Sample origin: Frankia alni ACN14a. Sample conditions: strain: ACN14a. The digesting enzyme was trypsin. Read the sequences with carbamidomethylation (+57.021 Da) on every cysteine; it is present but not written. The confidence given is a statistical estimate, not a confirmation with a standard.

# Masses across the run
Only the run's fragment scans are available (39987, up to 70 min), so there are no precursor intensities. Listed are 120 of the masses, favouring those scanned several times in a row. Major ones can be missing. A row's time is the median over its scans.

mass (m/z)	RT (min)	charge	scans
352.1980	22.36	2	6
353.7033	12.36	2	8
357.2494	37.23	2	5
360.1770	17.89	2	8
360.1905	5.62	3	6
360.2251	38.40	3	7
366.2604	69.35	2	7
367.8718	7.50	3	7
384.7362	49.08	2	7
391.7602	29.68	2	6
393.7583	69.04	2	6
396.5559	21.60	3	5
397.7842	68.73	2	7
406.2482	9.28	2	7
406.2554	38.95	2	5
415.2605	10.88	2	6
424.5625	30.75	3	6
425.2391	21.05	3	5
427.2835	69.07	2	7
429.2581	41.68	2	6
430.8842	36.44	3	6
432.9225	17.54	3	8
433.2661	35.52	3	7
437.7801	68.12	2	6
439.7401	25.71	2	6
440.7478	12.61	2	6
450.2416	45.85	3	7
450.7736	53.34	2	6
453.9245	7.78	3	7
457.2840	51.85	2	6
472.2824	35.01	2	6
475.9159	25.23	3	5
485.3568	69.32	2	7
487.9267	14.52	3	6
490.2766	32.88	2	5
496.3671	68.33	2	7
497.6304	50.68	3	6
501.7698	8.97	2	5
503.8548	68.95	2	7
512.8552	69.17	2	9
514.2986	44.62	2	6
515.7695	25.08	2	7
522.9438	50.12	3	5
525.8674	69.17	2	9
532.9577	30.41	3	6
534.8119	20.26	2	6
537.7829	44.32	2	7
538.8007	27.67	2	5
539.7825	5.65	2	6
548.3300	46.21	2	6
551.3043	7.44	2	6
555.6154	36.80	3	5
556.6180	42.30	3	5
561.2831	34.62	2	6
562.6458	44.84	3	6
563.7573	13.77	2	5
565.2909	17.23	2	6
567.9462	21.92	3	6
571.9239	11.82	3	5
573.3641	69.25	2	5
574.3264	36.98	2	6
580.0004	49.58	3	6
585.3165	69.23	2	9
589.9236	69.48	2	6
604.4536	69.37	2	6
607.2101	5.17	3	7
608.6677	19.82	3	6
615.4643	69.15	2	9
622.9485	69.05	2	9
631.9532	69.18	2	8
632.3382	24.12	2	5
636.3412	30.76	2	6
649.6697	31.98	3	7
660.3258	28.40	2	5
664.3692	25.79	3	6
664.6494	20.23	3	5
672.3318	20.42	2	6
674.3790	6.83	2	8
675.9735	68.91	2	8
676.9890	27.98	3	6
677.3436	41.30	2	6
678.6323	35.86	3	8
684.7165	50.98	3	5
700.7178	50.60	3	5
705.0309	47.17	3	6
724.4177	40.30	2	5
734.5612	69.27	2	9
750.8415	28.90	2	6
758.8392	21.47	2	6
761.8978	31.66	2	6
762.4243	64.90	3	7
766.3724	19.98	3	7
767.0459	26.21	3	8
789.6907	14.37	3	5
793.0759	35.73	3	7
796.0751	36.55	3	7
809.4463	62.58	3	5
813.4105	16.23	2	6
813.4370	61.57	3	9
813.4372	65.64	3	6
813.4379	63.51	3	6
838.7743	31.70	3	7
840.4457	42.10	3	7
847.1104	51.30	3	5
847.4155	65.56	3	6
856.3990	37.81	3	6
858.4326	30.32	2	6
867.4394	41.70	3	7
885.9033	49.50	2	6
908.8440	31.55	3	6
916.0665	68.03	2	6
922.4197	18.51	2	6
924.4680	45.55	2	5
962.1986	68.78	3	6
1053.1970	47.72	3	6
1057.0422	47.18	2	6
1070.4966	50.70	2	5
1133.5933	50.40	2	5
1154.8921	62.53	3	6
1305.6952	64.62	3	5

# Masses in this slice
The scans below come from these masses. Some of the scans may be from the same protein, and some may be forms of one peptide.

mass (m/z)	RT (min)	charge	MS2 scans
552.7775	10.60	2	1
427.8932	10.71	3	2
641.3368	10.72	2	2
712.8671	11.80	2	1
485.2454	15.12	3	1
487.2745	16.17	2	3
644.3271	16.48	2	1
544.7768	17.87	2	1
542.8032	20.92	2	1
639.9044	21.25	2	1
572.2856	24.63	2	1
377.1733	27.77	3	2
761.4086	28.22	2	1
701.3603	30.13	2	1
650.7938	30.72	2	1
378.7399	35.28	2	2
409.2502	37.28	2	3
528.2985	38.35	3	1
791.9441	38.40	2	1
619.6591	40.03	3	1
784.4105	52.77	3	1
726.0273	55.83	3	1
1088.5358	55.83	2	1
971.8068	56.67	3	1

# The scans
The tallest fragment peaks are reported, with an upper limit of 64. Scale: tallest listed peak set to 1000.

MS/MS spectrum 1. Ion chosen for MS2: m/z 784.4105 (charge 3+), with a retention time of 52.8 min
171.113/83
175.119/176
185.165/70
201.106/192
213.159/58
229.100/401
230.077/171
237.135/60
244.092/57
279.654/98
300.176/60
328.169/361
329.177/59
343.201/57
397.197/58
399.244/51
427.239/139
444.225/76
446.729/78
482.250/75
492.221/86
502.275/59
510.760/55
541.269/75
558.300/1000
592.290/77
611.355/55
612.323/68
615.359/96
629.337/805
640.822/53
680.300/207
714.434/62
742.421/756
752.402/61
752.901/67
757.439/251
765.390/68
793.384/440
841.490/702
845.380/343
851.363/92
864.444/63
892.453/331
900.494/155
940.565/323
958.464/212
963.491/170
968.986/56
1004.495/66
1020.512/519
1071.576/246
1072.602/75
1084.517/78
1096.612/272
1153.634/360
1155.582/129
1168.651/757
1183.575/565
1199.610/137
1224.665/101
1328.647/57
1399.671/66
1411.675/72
Fragment ions: {"y1": 175.119, "internal-LV-28": 185.165, "internal-PM-28": 201.106, "internal-LV": 213.159, "internal-PM": 229.100, "b2": 237.135, "internal-EGG": 244.092, "y6(2+)": 279.654, "internal-PMV": 328.169, "b8(2+)": 397.197, "internal-PMVV": 427.239, "y5-17": 444.225, "b9(2+)": 446.729, "b10(2+)": 482.250, "b11(2+)": 510.760, "y6-17": 541.269, "y6": 558.300, "b12(2+)": 592.290, "internal-PMVVLA": 611.355, "y7": 629.337, "b13(2+)": 640.822, "b7": 680.300, "y8": 742.421, "a8": 765.390, "b8": 793.384, "y9": 841.490, "b9": 892.453, "y10": 940.565, "b10": 963.491, "b11": 1020.512, "a12": 1155.582, "y12": 1168.651, "b12": 1183.575, "b14": 1411.675}
Rank 1: VHAEGGELVAGYPMVVLAPASGAR
Est. probability: 0.99
Likely also present: AVAEGALLGTYSFDR/2 at m/z 785.40, with b2 171.113, y7 845.380, y8 958.464, y11 1199.610, y12 1328.647

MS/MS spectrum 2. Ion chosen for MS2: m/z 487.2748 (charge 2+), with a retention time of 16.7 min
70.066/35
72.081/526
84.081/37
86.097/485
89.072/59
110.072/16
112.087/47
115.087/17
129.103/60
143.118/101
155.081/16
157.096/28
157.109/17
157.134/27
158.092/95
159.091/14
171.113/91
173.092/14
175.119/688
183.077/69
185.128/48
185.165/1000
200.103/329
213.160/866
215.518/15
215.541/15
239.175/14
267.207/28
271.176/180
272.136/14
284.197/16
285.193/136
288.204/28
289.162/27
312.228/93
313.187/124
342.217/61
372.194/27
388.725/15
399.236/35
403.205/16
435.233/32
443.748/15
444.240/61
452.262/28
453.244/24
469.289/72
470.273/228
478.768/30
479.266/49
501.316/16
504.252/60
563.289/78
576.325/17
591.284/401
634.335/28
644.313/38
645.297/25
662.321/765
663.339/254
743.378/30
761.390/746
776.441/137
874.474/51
Fragment ions: {"imm. V": 72.081, "imm. L/I": 86.097, "imm. R-17": 112.087, "internal-VA-28": 143.118, "y1-18": 157.109, "y1-17": 158.092, "internal-VA": 171.113, "y1": 175.119, "a2": 185.165, "b2": 213.160, "y2-17": 272.136, "internal-LVA": 284.197, "y2": 289.162, "b3": 312.228, "y7-18(2+)": 372.194, "y3": 403.205, "y4": 504.252, "y5": 591.284, "y6-18": 644.313, "y6-17": 645.297, "y6": 662.321, "y7-18": 743.378, "y7": 761.390, "y8": 874.474}
Rank 1: VLVASTNNR
Est. probability: 0.99

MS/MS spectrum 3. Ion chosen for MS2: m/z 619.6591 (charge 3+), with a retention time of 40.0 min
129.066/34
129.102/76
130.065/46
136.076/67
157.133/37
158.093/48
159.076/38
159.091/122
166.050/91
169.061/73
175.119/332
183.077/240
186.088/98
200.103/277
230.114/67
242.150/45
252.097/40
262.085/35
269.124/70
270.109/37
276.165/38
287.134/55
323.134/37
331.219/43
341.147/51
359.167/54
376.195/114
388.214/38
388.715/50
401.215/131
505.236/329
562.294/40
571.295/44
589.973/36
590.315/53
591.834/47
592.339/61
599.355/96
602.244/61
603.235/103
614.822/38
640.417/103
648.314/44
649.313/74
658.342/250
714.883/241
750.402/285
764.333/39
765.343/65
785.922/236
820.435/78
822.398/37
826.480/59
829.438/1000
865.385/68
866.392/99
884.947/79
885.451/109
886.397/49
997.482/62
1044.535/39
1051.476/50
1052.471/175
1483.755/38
Fragment ions: {"y1-17": 158.093, "internal-SA": 159.076, "imm. W": 159.091, "y1": 175.119, "b2-17": 183.077, "b2": 200.103, "internal-SAA": 230.114, "b3-18": 269.124, "b3-17": 270.109, "b3": 287.134, "b4-17": 341.147, "y3": 401.215, "y10(2+)": 614.822, "y11(2+)": 658.342, "y12(2+)": 714.883, "y13(2+)": 750.402, "y14(2+)": 785.922, "y15-18(2+)": 820.435, "y15(2+)": 829.438, "y16-17(2+)": 884.947, "y16-17(2+) iso1": 885.451, "y8-17": 997.482}
Rank 1: AQSAAISTIWAAREPER
Est. probability: 0.99

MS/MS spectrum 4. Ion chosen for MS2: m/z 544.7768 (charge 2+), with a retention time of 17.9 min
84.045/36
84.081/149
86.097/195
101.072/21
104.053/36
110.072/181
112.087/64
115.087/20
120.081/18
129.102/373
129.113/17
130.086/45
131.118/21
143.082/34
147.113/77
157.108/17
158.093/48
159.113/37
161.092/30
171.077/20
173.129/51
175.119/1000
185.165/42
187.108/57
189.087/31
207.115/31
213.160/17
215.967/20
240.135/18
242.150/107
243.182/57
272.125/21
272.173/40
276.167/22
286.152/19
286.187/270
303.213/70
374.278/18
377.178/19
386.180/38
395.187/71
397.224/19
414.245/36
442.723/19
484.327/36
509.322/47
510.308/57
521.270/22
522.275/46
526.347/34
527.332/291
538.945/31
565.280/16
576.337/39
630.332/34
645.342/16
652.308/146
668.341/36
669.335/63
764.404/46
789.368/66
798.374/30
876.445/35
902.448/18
Fragment ions: {"imm. L/I": 86.097, "imm. M": 104.053, "imm. H": 110.072, "imm. R-17": 112.087, "imm. R": 129.113, "y1-18": 157.108, "y1-17": 158.093, "a2": 159.113, "internal-TS-28": 161.092, "internal-TS-18": 171.077, "y1": 175.119, "internal-VL-28": 185.165, "b2": 187.108, "internal-TS": 189.087, "internal-VL": 213.160, "y7-18(2+)": 386.180, "y7(2+)": 395.187, "y8-18(2+)": 442.723, "y5": 565.280, "y6": 652.308, "y7": 789.368, "y8": 902.448}
Rank 1: SVLHSAMTSR
Est. probability: 0.90

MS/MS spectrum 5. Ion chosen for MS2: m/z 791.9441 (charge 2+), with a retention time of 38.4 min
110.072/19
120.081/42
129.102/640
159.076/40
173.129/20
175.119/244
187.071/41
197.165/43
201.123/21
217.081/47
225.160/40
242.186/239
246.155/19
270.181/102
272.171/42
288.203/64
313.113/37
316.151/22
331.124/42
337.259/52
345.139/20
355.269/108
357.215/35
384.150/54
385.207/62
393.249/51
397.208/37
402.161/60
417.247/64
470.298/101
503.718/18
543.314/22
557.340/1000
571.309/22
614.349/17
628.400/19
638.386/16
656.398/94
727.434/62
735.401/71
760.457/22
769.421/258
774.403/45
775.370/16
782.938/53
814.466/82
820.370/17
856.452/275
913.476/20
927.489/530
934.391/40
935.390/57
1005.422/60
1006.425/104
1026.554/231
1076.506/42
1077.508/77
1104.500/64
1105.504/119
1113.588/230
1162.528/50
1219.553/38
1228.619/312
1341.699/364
Fragment ions: {"internal-AS": 159.076, "y1": 175.119, "b2-17": 225.160, "b2": 242.186, "y2": 246.155, "internal-LDS": 316.151, "b3-18": 337.259, "b3": 355.269, "internal-KLD": 357.215, "b4": 470.298, "a6": 628.400, "b6-18": 638.386, "b6": 656.398, "b7": 727.434, "y14(2+)": 735.401, "y7": 769.421, "precursor-18(2+)": 782.938, "b8": 814.466, "y8": 856.452, "y9": 927.489, "b10": 1026.554, "y11": 1113.588, "y12": 1228.619, "y13": 1341.699}
Rank 1: LKLDSVASPDPTLAR
Est. probability: 0.99

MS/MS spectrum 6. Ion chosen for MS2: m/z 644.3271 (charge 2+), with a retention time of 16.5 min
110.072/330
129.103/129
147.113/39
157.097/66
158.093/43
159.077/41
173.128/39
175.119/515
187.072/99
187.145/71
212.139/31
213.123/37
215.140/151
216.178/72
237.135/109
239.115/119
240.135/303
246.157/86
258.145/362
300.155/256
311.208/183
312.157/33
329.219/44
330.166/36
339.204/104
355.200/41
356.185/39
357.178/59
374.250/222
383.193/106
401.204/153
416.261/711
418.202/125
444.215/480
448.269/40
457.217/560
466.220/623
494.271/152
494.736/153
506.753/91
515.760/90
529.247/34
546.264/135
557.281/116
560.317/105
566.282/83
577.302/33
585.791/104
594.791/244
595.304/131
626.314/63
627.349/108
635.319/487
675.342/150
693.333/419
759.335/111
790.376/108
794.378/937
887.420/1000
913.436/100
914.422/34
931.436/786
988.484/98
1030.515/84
Fragment ions: {"imm. H": 110.072, "a2": 129.103, "b2": 157.097, "y1-17": 158.093, "internal-GT": 159.077, "y1": 175.119, "internal-VH": 237.135, "internal-HT": 239.115, "b3-18": 240.135, "b3": 258.145, "b4-18": 339.204, "y4": 418.202, "y8-18(2+)": 457.217, "y8(2+)": 466.220, "b5": 494.271, "y9-18(2+)": 506.753, "y9(2+)": 515.760, "y5": 546.264, "y10(2+)": 566.282, "b6-18": 577.302, "y11-18(2+)": 585.791, "y11(2+)": 594.791, "precursor-18(2+)": 635.319, "y6": 693.333, "y7": 794.378, "y8-18": 913.436, "y8-17": 914.422, "y8": 931.436, "y9": 1030.515}
Rank 1: VGTVHTFQGGER
Est. probability: 0.99
Likely also present: ADLTPDDADARK/2 at m/z 644.31, with y1 147.113, b2 187.072, b3 300.155, y3 374.250, b4 401.204, y5 560.317, y6 675.342, y8 887.420

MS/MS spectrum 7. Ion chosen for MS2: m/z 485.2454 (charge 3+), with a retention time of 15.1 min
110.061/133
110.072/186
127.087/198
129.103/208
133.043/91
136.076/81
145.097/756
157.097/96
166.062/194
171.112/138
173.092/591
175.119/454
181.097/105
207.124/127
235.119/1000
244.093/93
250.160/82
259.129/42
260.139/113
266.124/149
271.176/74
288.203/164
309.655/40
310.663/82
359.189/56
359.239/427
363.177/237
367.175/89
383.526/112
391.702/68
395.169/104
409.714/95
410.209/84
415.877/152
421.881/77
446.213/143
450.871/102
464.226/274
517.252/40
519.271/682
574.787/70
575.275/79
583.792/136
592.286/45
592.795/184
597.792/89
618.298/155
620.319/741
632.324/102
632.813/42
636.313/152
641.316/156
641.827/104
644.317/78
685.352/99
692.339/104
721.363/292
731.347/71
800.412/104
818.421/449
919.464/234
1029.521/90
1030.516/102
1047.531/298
Fragment ions: {"imm. H": 110.072, "imm. C(cam)": 133.043, "a2": 145.097, "b2": 173.092, "y1": 175.119, "internal-PH-28": 207.124, "internal-PH": 235.119, "b5-18(2+)": 259.129, "y4(2+)": 260.139, "internal-HQ": 266.124, "y2-17": 271.176, "y2": 288.203, "b6-18(2+)": 309.655, "y5(2+)": 310.663, "y3": 359.239, "internal-PHQ": 363.177, "internal-HQT": 367.175, "y7(2+)": 409.714, "internal-TPHQ": 464.226, "b5-18": 517.252, "y4": 519.271, "y10-18(2+)": 583.792, "y10(2+)": 592.795, "b6-18": 618.298, "y5": 620.319, "y11-18(2+)": 632.324, "y11-17(2+)": 632.813, "b6": 636.313, "y11(2+)": 641.316, "y6": 721.363, "y7-18": 800.412, "y7": 818.421, "y8": 919.464, "y9-18": 1029.521, "y9-18 iso1": 1030.516, "y9": 1047.531}
Rank 1: ATPHQTPTTCAIR
Est. probability: 0.99

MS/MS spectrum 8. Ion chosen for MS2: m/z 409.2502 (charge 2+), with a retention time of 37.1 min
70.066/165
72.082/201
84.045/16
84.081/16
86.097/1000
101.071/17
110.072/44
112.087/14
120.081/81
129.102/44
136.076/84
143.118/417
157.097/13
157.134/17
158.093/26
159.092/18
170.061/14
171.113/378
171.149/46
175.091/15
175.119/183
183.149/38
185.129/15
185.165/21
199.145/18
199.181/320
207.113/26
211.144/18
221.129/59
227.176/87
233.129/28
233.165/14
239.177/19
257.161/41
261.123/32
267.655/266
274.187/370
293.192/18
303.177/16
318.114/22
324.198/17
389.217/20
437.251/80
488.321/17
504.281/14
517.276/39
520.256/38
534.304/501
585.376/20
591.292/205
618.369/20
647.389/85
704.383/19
Fragment ions: {"imm. P": 70.066, "imm. V": 72.082, "imm. L/I": 86.097, "imm. R-17": 112.087, "imm. Y": 136.076, "a2": 143.118, "y1-17": 158.093, "b2": 171.113, "y1": 175.119, "internal-LP-28": 183.149, "internal-LP": 211.144, "internal-PY-28": 233.129, "y2-17": 257.161, "internal-PY": 261.123, "y4(2+)": 267.655, "y2": 274.187, "y5(2+)": 324.198, "y3": 437.251, "y4-17": 517.276, "y4": 534.304, "y5": 647.389}
Rank 1: AVLPYVR
Est. probability: 0.99

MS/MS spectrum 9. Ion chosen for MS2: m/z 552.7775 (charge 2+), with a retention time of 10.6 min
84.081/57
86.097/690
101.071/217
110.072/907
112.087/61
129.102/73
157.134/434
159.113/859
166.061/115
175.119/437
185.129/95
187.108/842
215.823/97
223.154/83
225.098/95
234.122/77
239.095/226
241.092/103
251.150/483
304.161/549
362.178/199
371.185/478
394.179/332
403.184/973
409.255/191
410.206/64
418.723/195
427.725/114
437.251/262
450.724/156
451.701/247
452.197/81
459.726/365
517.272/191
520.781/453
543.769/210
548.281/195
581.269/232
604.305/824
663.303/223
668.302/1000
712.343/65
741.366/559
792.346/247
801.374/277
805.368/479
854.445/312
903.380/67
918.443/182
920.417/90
Relative to scan 4, the neutral mass is about 16.00 Da heavier. Recurring here: scan 4's b2 and y1. Shifted by that mass, divided by the ion's charge: scan 4's y5 to 581.269, y6 to 668.302, y7 to 805.368, y7(2+) to 403.184, y8 to 918.443.
Fragment ions: {"imm. L/I": 86.097, "imm. H": 110.072, "imm. R-17": 112.087, "a2": 159.113, "y1": 175.119, "b2": 187.108, "internal-LH-28": 223.154, "internal-HS": 225.098, "internal-LH": 251.150, "y7-64(2+)": 371.185, "y7-18(2+)": 394.179, "y7(2+)": 403.184, "a4": 409.255, "y8-64(2+)": 427.725, "b4": 437.251, "y8-18(2+)": 450.724, "y8(2+)": 459.726, "y5-64": 517.272, "precursor-18(2+)": 543.769, "y5": 581.269, "y6-64": 604.305, "y6": 668.302, "y7-64": 741.366, "y7": 805.368, "y8-64": 854.445, "y8": 918.443}
Rank 1: SVLHSAM[+15.9949]TSR
Est. probability: 0.99

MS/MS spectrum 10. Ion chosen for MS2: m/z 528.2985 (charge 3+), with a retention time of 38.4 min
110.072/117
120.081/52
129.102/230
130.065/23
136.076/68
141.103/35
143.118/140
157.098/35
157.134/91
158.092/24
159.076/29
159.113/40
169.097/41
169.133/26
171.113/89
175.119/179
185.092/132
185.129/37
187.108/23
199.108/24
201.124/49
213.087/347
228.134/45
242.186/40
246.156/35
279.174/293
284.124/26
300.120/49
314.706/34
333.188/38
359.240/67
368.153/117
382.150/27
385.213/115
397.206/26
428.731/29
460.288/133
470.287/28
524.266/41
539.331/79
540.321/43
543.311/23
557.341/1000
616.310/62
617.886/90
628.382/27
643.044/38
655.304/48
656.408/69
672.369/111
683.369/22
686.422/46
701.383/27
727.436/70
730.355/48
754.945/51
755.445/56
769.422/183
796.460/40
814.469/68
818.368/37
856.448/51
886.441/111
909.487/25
The same neutral mass as scan 5, at another charge and at about the same time. Shared peaks include that scan's b2, b7, b8, y1, y2, y7 and y8.
Fragment ions: {"internal-SP-28": 157.098, "internal-LA-28": 157.134, "y1-17": 158.092, "internal-AS": 159.076, "internal-SV-28": 159.113, "internal-SV-18": 169.097, "b3-18(2+)": 169.133, "y1": 175.119, "internal-SP": 185.092, "internal-LA": 185.129, "internal-SV": 187.108, "internal-PT": 199.108, "internal-PD": 213.087, "b2": 242.186, "y2": 246.156, "y5(2+)": 279.174, "internal-SPD": 300.120, "y3": 359.240, "y7(2+)": 385.213, "y8(2+)": 428.731, "y4": 460.288, "y5-18": 539.331, "y5": 557.341, "y6": 672.369, "b7": 727.436, "y7": 769.422, "b8-18": 796.460, "b8": 814.469, "y8": 856.448, "y9-18": 909.487}
Rank 1: LKLDSVASPDPTLAR
Est. probability: 0.99
Likely also present: AVGVNPADWK/2 at m/z 528.78, with b2 171.113, b3 228.134, y5 616.310, y6 730.355, y8 886.441

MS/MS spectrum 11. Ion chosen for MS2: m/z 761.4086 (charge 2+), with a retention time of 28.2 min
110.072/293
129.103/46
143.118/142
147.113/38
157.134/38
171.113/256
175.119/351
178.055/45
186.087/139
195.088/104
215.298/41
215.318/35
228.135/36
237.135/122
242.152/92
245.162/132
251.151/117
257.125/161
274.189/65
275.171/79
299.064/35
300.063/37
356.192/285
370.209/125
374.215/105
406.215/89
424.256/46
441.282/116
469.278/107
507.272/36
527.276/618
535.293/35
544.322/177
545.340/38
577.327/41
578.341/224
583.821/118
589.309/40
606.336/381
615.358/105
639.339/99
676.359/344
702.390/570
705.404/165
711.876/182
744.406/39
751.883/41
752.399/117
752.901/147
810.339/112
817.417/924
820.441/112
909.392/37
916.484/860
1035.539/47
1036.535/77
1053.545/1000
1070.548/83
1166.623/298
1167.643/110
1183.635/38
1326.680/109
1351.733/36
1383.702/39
Fragment ions: {"imm. H": 110.072, "a2": 143.118, "b2": 171.113, "y1": 175.119, "internal-GQ": 186.087, "b3": 228.135, "internal-HV": 237.135, "internal-QL": 242.152, "internal-LH": 251.151, "internal-AGQ": 257.125, "b4": 356.192, "internal-AGQL": 370.209, "y3": 374.215, "a5": 441.282, "b5": 469.278, "y10(2+)": 527.276, "y5": 544.322, "a6": 578.341, "y11(2+)": 583.821, "b6-17": 589.309, "b6": 606.336, "y6": 615.358, "y12-17(2+)": 639.339, "y13(2+)": 676.359, "y7": 702.390, "b7": 705.404, "y14(2+)": 711.876, "precursor-18(2+)": 752.399, "precursor-17(2+)": 752.901, "y8": 817.417, "y9": 916.484, "y10": 1053.545, "y11": 1166.623}
Rank 1: VAGQLHVDSAGLAQR
Est. probability: 0.99

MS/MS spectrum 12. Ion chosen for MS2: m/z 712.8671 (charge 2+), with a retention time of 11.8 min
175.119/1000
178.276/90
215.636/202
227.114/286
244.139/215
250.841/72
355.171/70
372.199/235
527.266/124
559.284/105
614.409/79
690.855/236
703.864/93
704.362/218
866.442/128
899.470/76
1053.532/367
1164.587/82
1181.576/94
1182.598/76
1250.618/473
Fragment ions: {"y1": 175.119, "b2-17": 227.114, "b2": 244.139, "b3-17": 355.171, "b3": 372.199, "y11(2+)": 527.266, "y5": 559.284, "precursor-18(2+)": 703.864, "precursor-17(2+)": 704.362, "b9": 866.442, "y9": 899.470, "y11": 1053.532, "y12-17": 1164.587, "y12": 1181.576, "b13": 1250.618}
Rank 1: SRQPGPATAPTADR
Est. probability: 0.90

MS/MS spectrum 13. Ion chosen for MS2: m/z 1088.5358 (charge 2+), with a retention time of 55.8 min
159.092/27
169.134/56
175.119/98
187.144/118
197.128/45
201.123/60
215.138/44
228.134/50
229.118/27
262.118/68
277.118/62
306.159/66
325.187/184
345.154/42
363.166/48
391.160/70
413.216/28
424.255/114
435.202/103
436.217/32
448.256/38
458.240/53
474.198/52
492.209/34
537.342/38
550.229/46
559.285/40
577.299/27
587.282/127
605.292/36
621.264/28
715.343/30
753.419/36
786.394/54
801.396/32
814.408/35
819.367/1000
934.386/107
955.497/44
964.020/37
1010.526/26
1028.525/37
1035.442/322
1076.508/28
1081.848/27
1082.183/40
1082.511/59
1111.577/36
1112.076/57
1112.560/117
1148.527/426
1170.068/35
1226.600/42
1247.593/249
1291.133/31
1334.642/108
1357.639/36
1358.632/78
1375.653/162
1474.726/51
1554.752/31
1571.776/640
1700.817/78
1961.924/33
Fragment ions: {"y1": 175.119, "a2": 187.144, "b2-18": 197.128, "b2": 215.138, "internal-VQ": 228.134, "internal-GGF": 262.118, "internal-FE": 277.118, "y2": 306.159, "internal-PVQ": 325.187, "internal-GGFE": 391.160, "internal-PVQV": 424.255, "y3": 435.202, "b5-18": 458.240, "internal-PVQVI": 537.342, "y4": 550.229, "a6": 577.299, "b6-18": 587.282, "b6": 605.292, "y5": 621.264, "y14(2+)": 786.394, "y7": 819.367, "y8": 934.386, "b10-18": 1010.526, "y9": 1035.442, "y10": 1148.527, "y11": 1247.593, "y12-18": 1357.639, "y12-17": 1358.632, "y12": 1375.653, "y13": 1474.726, "y14-17": 1554.752, "y14": 1571.776, "y15": 1700.817, "y18": 1961.924}
Rank 1: TIGGFEPVQVITDPTADEMR
Est. probability: 0.99

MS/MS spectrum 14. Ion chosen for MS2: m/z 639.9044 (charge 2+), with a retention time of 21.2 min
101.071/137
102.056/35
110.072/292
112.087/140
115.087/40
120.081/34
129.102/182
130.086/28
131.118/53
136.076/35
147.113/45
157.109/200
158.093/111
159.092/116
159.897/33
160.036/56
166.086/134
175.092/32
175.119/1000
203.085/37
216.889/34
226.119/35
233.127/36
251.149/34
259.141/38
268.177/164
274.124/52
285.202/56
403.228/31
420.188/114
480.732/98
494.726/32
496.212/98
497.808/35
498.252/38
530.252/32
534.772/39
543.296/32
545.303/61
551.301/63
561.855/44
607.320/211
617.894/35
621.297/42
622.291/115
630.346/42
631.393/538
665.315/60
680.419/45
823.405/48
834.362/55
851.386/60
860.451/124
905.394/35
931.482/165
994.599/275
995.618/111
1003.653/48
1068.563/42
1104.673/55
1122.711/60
Fragment ions: {"imm. Q": 101.071, "imm. R-17": 112.087, "y1-18": 157.109, "y1-17": 158.093, "y1": 175.119, "internal-PQ": 226.119, "y2-17": 259.141, "b2-17": 268.177, "b2": 285.202, "y9(2+)": 497.808, "y10(2+)": 561.855, "precursor-17(2+)": 631.393, "b6": 680.419, "y9": 994.599, "b9": 1003.653, "b10": 1104.673, "y10": 1122.711}
Rank 1: RKPQVAPLLTR
Est. probability: 0.99

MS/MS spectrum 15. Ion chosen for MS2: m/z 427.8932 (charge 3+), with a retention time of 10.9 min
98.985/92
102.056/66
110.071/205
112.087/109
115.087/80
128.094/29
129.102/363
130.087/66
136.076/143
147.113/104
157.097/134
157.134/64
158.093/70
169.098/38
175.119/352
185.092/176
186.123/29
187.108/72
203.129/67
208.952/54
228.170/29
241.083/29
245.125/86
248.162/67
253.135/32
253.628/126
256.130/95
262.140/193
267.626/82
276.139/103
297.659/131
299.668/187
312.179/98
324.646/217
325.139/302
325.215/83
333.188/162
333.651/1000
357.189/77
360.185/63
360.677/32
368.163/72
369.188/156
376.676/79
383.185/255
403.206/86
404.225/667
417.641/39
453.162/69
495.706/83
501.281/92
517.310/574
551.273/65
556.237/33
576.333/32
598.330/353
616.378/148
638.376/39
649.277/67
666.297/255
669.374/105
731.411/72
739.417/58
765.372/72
Fragment ions: {"imm. E": 102.056, "imm. H": 110.071, "imm. R-17": 112.087, "y1-17": 158.093, "y1": 175.119, "y2-17": 245.125, "b4-17(2+)": 267.626, "b4(2+)": 276.139, "b5-18(2+)": 324.646, "b5-17(2+)": 325.139, "y3": 333.188, "b5(2+)": 333.651, "b6(2+)": 383.185, "y4": 404.225, "y5": 517.310, "b4": 551.273, "y6": 616.378, "b5-17": 649.277, "b5": 666.297, "y7": 731.411, "b6": 765.372}
Rank 1: QREHDVLAASR
Est. probability: 0.99

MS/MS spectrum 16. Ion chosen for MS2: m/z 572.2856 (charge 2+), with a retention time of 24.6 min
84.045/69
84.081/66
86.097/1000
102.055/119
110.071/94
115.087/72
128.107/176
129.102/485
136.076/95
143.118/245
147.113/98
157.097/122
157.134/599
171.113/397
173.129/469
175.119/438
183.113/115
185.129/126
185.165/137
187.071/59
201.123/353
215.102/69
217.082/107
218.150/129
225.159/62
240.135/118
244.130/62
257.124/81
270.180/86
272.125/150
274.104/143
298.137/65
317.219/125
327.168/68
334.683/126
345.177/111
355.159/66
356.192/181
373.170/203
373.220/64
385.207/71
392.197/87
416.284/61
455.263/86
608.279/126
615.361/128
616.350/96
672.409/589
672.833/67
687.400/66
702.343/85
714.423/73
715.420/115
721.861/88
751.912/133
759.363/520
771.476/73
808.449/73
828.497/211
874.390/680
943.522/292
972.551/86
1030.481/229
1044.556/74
Fragment ions: {"imm. E-18": 84.045, "imm. L/I": 86.097, "imm. E": 102.055, "a2": 143.118, "b2": 171.113, "y1": 175.119, "b3": 270.180, "internal-GVD": 272.125, "b4": 385.207, "y6": 702.343, "y7": 759.363, "y8": 874.390, "y10": 1030.481}
Rank 1: LGVDGEPTAER
Est. probability: 0.99
Likely also present: VTDGVGAQVVAK/2 at m/z 572.32, with y1 147.113, b2 201.123, y2 218.150, y3 317.219, b4 373.170, y4 416.284, y7 672.409, y8 771.476, y9 828.497, y10 943.522

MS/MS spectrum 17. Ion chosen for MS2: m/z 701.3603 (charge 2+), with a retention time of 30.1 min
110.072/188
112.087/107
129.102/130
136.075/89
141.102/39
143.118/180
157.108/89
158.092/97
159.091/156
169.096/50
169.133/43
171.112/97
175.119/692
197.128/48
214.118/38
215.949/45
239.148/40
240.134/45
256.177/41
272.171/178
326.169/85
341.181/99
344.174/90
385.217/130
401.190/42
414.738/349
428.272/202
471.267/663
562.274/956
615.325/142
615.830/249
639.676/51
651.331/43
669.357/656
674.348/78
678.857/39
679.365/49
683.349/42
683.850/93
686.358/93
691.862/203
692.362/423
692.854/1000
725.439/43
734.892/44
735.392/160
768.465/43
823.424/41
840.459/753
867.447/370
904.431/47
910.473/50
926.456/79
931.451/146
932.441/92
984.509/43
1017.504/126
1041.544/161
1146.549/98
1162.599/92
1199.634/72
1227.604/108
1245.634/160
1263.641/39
Fragment ions: {"imm. R-17": 112.087, "y1-18": 157.108, "y1-17": 158.092, "imm. W": 159.091, "y1": 175.119, "b2-17": 239.148, "b2": 256.177, "y2-17": 344.174, "b3": 385.217, "y3-17": 401.190, "y5": 562.274, "precursor-18(2+)": 692.362, "precursor-17(2+)": 692.854, "b6": 725.439, "b7-17": 823.424, "b7": 840.459, "y8": 904.431, "b9": 984.509, "y9": 1017.504, "b10": 1041.544, "y10": 1146.549, "b11": 1227.604, "y11": 1245.634}
Rank 1: RVEIVQDGSGWR
Est. probability: 0.90

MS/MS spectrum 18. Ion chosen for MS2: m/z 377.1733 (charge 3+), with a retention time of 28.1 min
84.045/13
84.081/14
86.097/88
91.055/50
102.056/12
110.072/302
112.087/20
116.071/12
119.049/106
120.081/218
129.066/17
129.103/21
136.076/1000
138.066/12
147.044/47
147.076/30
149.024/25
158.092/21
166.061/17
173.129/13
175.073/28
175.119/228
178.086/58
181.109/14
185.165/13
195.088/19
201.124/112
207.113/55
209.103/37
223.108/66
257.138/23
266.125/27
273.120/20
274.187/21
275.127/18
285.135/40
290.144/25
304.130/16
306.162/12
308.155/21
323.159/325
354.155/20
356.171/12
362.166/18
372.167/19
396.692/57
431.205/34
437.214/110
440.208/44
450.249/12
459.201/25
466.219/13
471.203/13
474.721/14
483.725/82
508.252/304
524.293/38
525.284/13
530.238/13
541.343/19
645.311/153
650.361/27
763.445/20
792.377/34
Fragment ions: {"imm. H": 110.072, "imm. R-17": 112.087, "imm. F": 120.081, "imm. Y": 136.076, "internal-SS-28": 147.076, "y1-17": 158.092, "internal-SS": 175.073, "y1": 175.119, "internal-HA-28": 181.109, "internal-HA": 209.103, "a2": 223.108, "internal-FH-28": 257.138, "y2-17": 273.120, "internal-FH": 285.135, "y2": 290.144, "y5(2+)": 323.159, "internal-SFH-18": 354.155, "internal-FHA": 356.171, "internal-SFH": 372.167, "y6(2+)": 396.692, "y7-18(2+)": 431.205, "y3": 437.214, "y7(2+)": 440.208, "internal-SSFH": 459.201, "y8-18(2+)": 474.721, "y8(2+)": 483.725, "y4": 508.252, "y5": 645.311, "y6": 792.377}
Rank 1: YSSFHAFDR
Est. probability: 0.99

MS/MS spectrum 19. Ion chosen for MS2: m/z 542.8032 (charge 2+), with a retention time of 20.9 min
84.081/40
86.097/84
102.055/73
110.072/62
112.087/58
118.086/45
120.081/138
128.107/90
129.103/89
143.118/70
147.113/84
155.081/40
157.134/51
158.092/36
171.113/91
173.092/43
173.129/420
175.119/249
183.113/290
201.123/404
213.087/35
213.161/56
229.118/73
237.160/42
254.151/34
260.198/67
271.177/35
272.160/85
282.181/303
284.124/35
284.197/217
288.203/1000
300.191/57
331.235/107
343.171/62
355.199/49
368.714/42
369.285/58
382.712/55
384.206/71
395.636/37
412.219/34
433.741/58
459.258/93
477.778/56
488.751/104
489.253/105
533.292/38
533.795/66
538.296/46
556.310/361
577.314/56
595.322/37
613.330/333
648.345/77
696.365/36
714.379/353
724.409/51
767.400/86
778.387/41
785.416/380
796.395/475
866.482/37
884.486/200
Fragment ions: {"imm. K-17": 84.081, "y1-18": 129.103, "internal-VA-28": 143.118, "y1": 147.113, "internal-GP": 155.081, "internal-VA": 171.113, "internal-AT": 173.092, "a2": 173.129, "b2-18": 183.113, "b2": 201.123, "internal-TVA-18": 254.151, "internal-TVA": 272.160, "b3-18": 282.181, "b3": 300.191, "y9-18(2+)": 384.206, "y10-18(2+)": 433.741, "y5": 459.258, "precursor-18(2+)": 533.795, "y6-18": 538.296, "y6": 556.310, "y7-18": 595.322, "y7": 613.330, "y8-18": 696.365, "y8": 714.379, "y9-18": 767.400, "y9": 785.416, "y10-18": 866.482, "y10": 884.486}
Rank 1: VTVATGPPGTGK
Est. probability: 0.99

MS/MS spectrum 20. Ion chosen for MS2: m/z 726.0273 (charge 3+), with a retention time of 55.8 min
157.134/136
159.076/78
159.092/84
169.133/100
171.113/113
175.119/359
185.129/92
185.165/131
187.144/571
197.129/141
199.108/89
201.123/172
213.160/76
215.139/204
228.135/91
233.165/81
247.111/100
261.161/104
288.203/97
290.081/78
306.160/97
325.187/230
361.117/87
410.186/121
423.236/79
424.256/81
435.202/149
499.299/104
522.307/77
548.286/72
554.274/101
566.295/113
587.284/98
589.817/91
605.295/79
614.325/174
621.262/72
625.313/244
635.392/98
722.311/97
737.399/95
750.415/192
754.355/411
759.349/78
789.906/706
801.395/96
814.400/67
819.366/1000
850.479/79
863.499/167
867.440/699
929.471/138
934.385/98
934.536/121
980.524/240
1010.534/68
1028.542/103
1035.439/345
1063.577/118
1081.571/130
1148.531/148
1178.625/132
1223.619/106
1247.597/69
Same neutral mass as scan 13, at another charge and at about the same time. Shared peaks include scan 13's y2, y3, y5, y7, y8, y9, y10 and y11.
Fragment ions: {"y1": 175.119, "a2": 187.144, "b2-18": 197.129, "b2": 215.139, "internal-IGG": 228.135, "y2": 306.160, "internal-PVQ": 325.187, "y7(2+)": 410.186, "internal-PVQV": 424.256, "y3": 435.202, "b6-18": 587.284, "b6": 605.295, "y5": 621.262, "y6": 722.311, "y7": 819.366, "b9": 929.471, "y8": 934.385, "b10-18": 1010.534, "b10": 1028.542, "y9": 1035.439, "y10": 1148.531, "y11": 1247.597}
Rank 1: TIGGFEPVQVITDPTADEMR
Est. probability: 0.99

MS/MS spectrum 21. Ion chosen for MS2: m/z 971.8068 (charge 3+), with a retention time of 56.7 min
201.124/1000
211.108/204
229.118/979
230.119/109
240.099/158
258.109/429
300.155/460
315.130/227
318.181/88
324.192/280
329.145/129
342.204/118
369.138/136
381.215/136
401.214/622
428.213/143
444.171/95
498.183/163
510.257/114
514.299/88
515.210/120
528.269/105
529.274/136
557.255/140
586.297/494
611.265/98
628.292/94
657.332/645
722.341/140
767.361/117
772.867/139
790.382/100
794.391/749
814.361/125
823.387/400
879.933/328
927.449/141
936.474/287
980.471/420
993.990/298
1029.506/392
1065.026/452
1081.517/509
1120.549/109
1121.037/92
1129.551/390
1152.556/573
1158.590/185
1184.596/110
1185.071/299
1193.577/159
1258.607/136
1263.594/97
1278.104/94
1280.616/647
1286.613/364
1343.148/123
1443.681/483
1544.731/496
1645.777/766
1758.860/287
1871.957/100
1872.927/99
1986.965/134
Fragment ions: {"a2": 201.124, "b2-18": 211.108, "b2": 229.118, "internal-EQ-18": 240.099, "internal-EQ": 258.109, "internal-LGE": 300.155, "internal-GEQ": 315.130, "b3-18": 324.192, "internal-QEA": 329.145, "b3": 342.204, "b4-18": 381.215, "y3": 401.214, "internal-LGEQ": 428.213, "internal-GEQE": 444.171, "b5-18": 510.257, "b5": 528.269, "y4": 529.274, "y5": 586.297, "y6": 657.332, "y12(2+)": 722.341, "b7-18": 767.361, "y13(2+)": 772.867, "y7": 794.391, "y14(2+)": 823.387, "y15(2+)": 879.933, "b9": 927.449, "y16(2+)": 936.474, "y8": 980.471, "y17(2+)": 993.990, "y18(2+)": 1029.506, "y19(2+)": 1065.026, "y9": 1081.517, "y20-17(2+)": 1121.037, "y20(2+)": 1129.551, "y10": 1152.556, "y21-17(2+)": 1185.071, "y21(2+)": 1193.577, "y11-17": 1263.594, "y23-17(2+)": 1278.104, "y11": 1280.616, "y23(2+)": 1286.613, "y24(2+)": 1343.148, "y12": 1443.681, "y13": 1544.731, "y14": 1645.777, "y15": 1758.860, "y16": 1871.957, "y17": 1986.965}
Rank 1: EVLGEQEAADLLTTYQATWHAGQPER
Est. probability: 0.99

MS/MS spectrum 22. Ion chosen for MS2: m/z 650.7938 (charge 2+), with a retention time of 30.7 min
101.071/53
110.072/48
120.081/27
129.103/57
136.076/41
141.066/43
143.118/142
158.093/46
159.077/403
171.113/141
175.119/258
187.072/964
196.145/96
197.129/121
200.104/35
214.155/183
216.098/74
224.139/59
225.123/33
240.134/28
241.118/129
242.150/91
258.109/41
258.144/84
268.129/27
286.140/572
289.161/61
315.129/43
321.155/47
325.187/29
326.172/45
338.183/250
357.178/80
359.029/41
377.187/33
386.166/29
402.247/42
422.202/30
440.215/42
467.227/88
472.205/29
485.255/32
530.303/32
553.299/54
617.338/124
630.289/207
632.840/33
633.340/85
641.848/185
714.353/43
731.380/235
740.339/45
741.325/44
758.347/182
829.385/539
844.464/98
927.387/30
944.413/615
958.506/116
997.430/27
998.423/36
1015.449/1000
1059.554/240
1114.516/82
Fragment ions: {"imm. Q": 101.071, "imm. Y": 136.076, "internal-AV-28": 143.118, "y1-17": 158.093, "a2": 159.077, "internal-AV": 171.113, "y1": 175.119, "b2": 187.072, "internal-AQ": 200.104, "internal-AVA": 242.150, "internal-ADA": 258.109, "a3": 258.144, "b3-18": 268.129, "b3": 286.140, "internal-DAQ": 315.129, "y2-17": 321.155, "y2": 338.183, "b4": 357.178, "internal-ADAQ": 386.166, "y3": 467.227, "b5": 472.205, "y4": 630.289, "y5-18": 740.339, "y5-17": 741.325, "y5": 758.347, "y6": 829.385, "y7-17": 927.387, "y7": 944.413, "y8-18": 997.430, "y8-17": 998.423, "y8": 1015.449, "y9": 1114.516}
Rank 1: DAVADAQYEYR
Est. probability: 0.99

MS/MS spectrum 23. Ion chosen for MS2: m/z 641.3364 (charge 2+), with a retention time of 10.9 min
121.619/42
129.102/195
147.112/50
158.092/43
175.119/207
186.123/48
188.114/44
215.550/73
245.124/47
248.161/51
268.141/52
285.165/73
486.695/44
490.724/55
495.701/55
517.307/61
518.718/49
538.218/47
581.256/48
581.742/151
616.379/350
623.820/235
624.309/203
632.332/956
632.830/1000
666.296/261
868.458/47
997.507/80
The same neutral mass as scan 15, at another charge and at about the same time. Recurring here: that scan's b5, y1, y5 and y6.
Fragment ions: {"y1-17": 158.092, "y1": 175.119, "y2-17": 245.124, "b2-17": 268.141, "b2": 285.165, "y5": 517.307, "y6": 616.379, "precursor-18(2+)": 632.332, "precursor-17(2+)": 632.830, "b5": 666.296, "y8": 868.458, "y9": 997.507}
Rank 1: QREHDVLAASR
Est. probability: 0.99

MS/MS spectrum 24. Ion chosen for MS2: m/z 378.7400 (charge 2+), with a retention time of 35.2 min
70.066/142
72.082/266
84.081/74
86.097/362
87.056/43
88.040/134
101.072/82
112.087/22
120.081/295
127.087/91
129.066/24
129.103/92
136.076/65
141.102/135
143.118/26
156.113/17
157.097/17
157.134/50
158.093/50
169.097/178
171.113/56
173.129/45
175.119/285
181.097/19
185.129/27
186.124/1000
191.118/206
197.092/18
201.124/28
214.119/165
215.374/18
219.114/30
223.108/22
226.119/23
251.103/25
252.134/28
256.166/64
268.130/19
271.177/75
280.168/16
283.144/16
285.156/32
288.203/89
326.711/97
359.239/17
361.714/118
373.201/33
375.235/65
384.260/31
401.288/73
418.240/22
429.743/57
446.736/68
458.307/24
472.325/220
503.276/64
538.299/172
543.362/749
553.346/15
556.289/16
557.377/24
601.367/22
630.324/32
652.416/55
Fragment ions: {"imm. V": 72.082, "imm. L/I": 86.097, "a1": 87.056, "imm. R-17": 112.087, "internal-VA-28": 143.118, "internal-AL-28": 157.134, "y1-17": 158.093, "internal-VA": 171.113, "y1": 175.119, "internal-AL": 185.129, "a2": 186.124, "b2-17": 197.092, "b2": 214.119, "internal-AAL": 256.166, "b3-17": 268.130, "y2-17": 271.177, "b3": 285.156, "y2": 288.203, "y3-17": 384.260, "y3": 401.288, "y4": 472.325, "y5": 543.362}
Rank 1: NVAALLR
Est. probability: 0.99

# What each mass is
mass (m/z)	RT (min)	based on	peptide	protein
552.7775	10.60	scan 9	SVLHSAM[+15.9949]TSR	EF-hand domain-containing protein (Q0RMZ2)
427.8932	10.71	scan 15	QREHDVLAASR	EF-hand domain-containing protein (Q0RMZ2)
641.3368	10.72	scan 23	QREHDVLAASR	EF-hand domain-containing protein (Q0RMZ2)
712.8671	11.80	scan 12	SRQPGPATAPTADR	EF-hand domain-containing protein (Q0RMZ2)
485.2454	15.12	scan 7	ATPHQTPTTCAIR	EF-hand domain-containing protein (Q0RMZ2)
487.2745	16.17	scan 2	VLVASTNNR	EF-hand domain-containing protein (Q0RMZ2)
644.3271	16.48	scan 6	VGTVHTFQGGER	EF-hand domain-containing protein (Q0RMZ2)
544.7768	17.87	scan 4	SVLHSAMTSR	EF-hand domain-containing protein (Q0RMZ2)
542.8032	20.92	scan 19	VTVATGPPGTGK	EF-hand domain-containing protein (Q0RMZ2)
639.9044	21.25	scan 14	RKPQVAPLLTR	EF-hand domain-containing protein (Q0RMZ2)
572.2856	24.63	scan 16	LGVDGEPTAER	EF-hand domain-containing protein (Q0RMZ2)
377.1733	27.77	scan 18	YSSFHAFDR	EF-hand domain-containing protein (Q0RMZ2)
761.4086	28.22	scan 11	VAGQLHVDSAGLAQR	EF-hand domain-containing protein (Q0RMZ2)
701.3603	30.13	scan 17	RVEIVQDGSGWR	EF-hand domain-containing protein (Q0RMZ2)
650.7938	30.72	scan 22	DAVADAQYEYR	EF-hand domain-containing protein (Q0RMZ2)
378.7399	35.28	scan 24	NVAALLR	EF-hand domain-containing protein (Q0RMZ2)
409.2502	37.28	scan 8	AVLPYVR	EF-hand domain-containing protein (Q0RMZ2)
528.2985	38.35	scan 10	LKLDSVASPDPTLAR	EF-hand domain-containing protein (Q0RMZ2)
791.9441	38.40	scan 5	LKLDSVASPDPTLAR	EF-hand domain-containing protein (Q0RMZ2)
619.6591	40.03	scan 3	AQSAAISTIWAAREPER	EF-hand domain-containing protein (Q0RMZ2)
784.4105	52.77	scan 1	VHAEGGELVAGYPMVVLAPASGAR	EF-hand domain-containing protein (Q0RMZ2)
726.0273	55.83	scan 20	TIGGFEPVQVITDPTADEMR	EF-hand domain-containing protein (Q0RMZ2)
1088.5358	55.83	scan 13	TIGGFEPVQVITDPTADEMR	EF-hand domain-containing protein (Q0RMZ2)
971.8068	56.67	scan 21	EVLGEQEAADLLTTYQATWHAGQPER	EF-hand domain-containing protein (Q0RMZ2)

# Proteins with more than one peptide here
- Scans 1, 2, 3, 4, 5, 6, 7, 8, 9, 10, 11, 12, 13, 14, 15, 16, 17, 18, 19, 20, 21, 22, 23 and 24: 20 peptides of EF-hand domain-containing protein (FRAAL2455, Q0RMZ2). These scans cover residues 30-49, 251-264, 341-364, 367-430, 471-477, 542-563, 581-589, 633-645, 680-694, 727-737, 773-783, 819-825, 914-922, 1022-1038, 1041-1052 and 1124-1134 of its 1227 residues.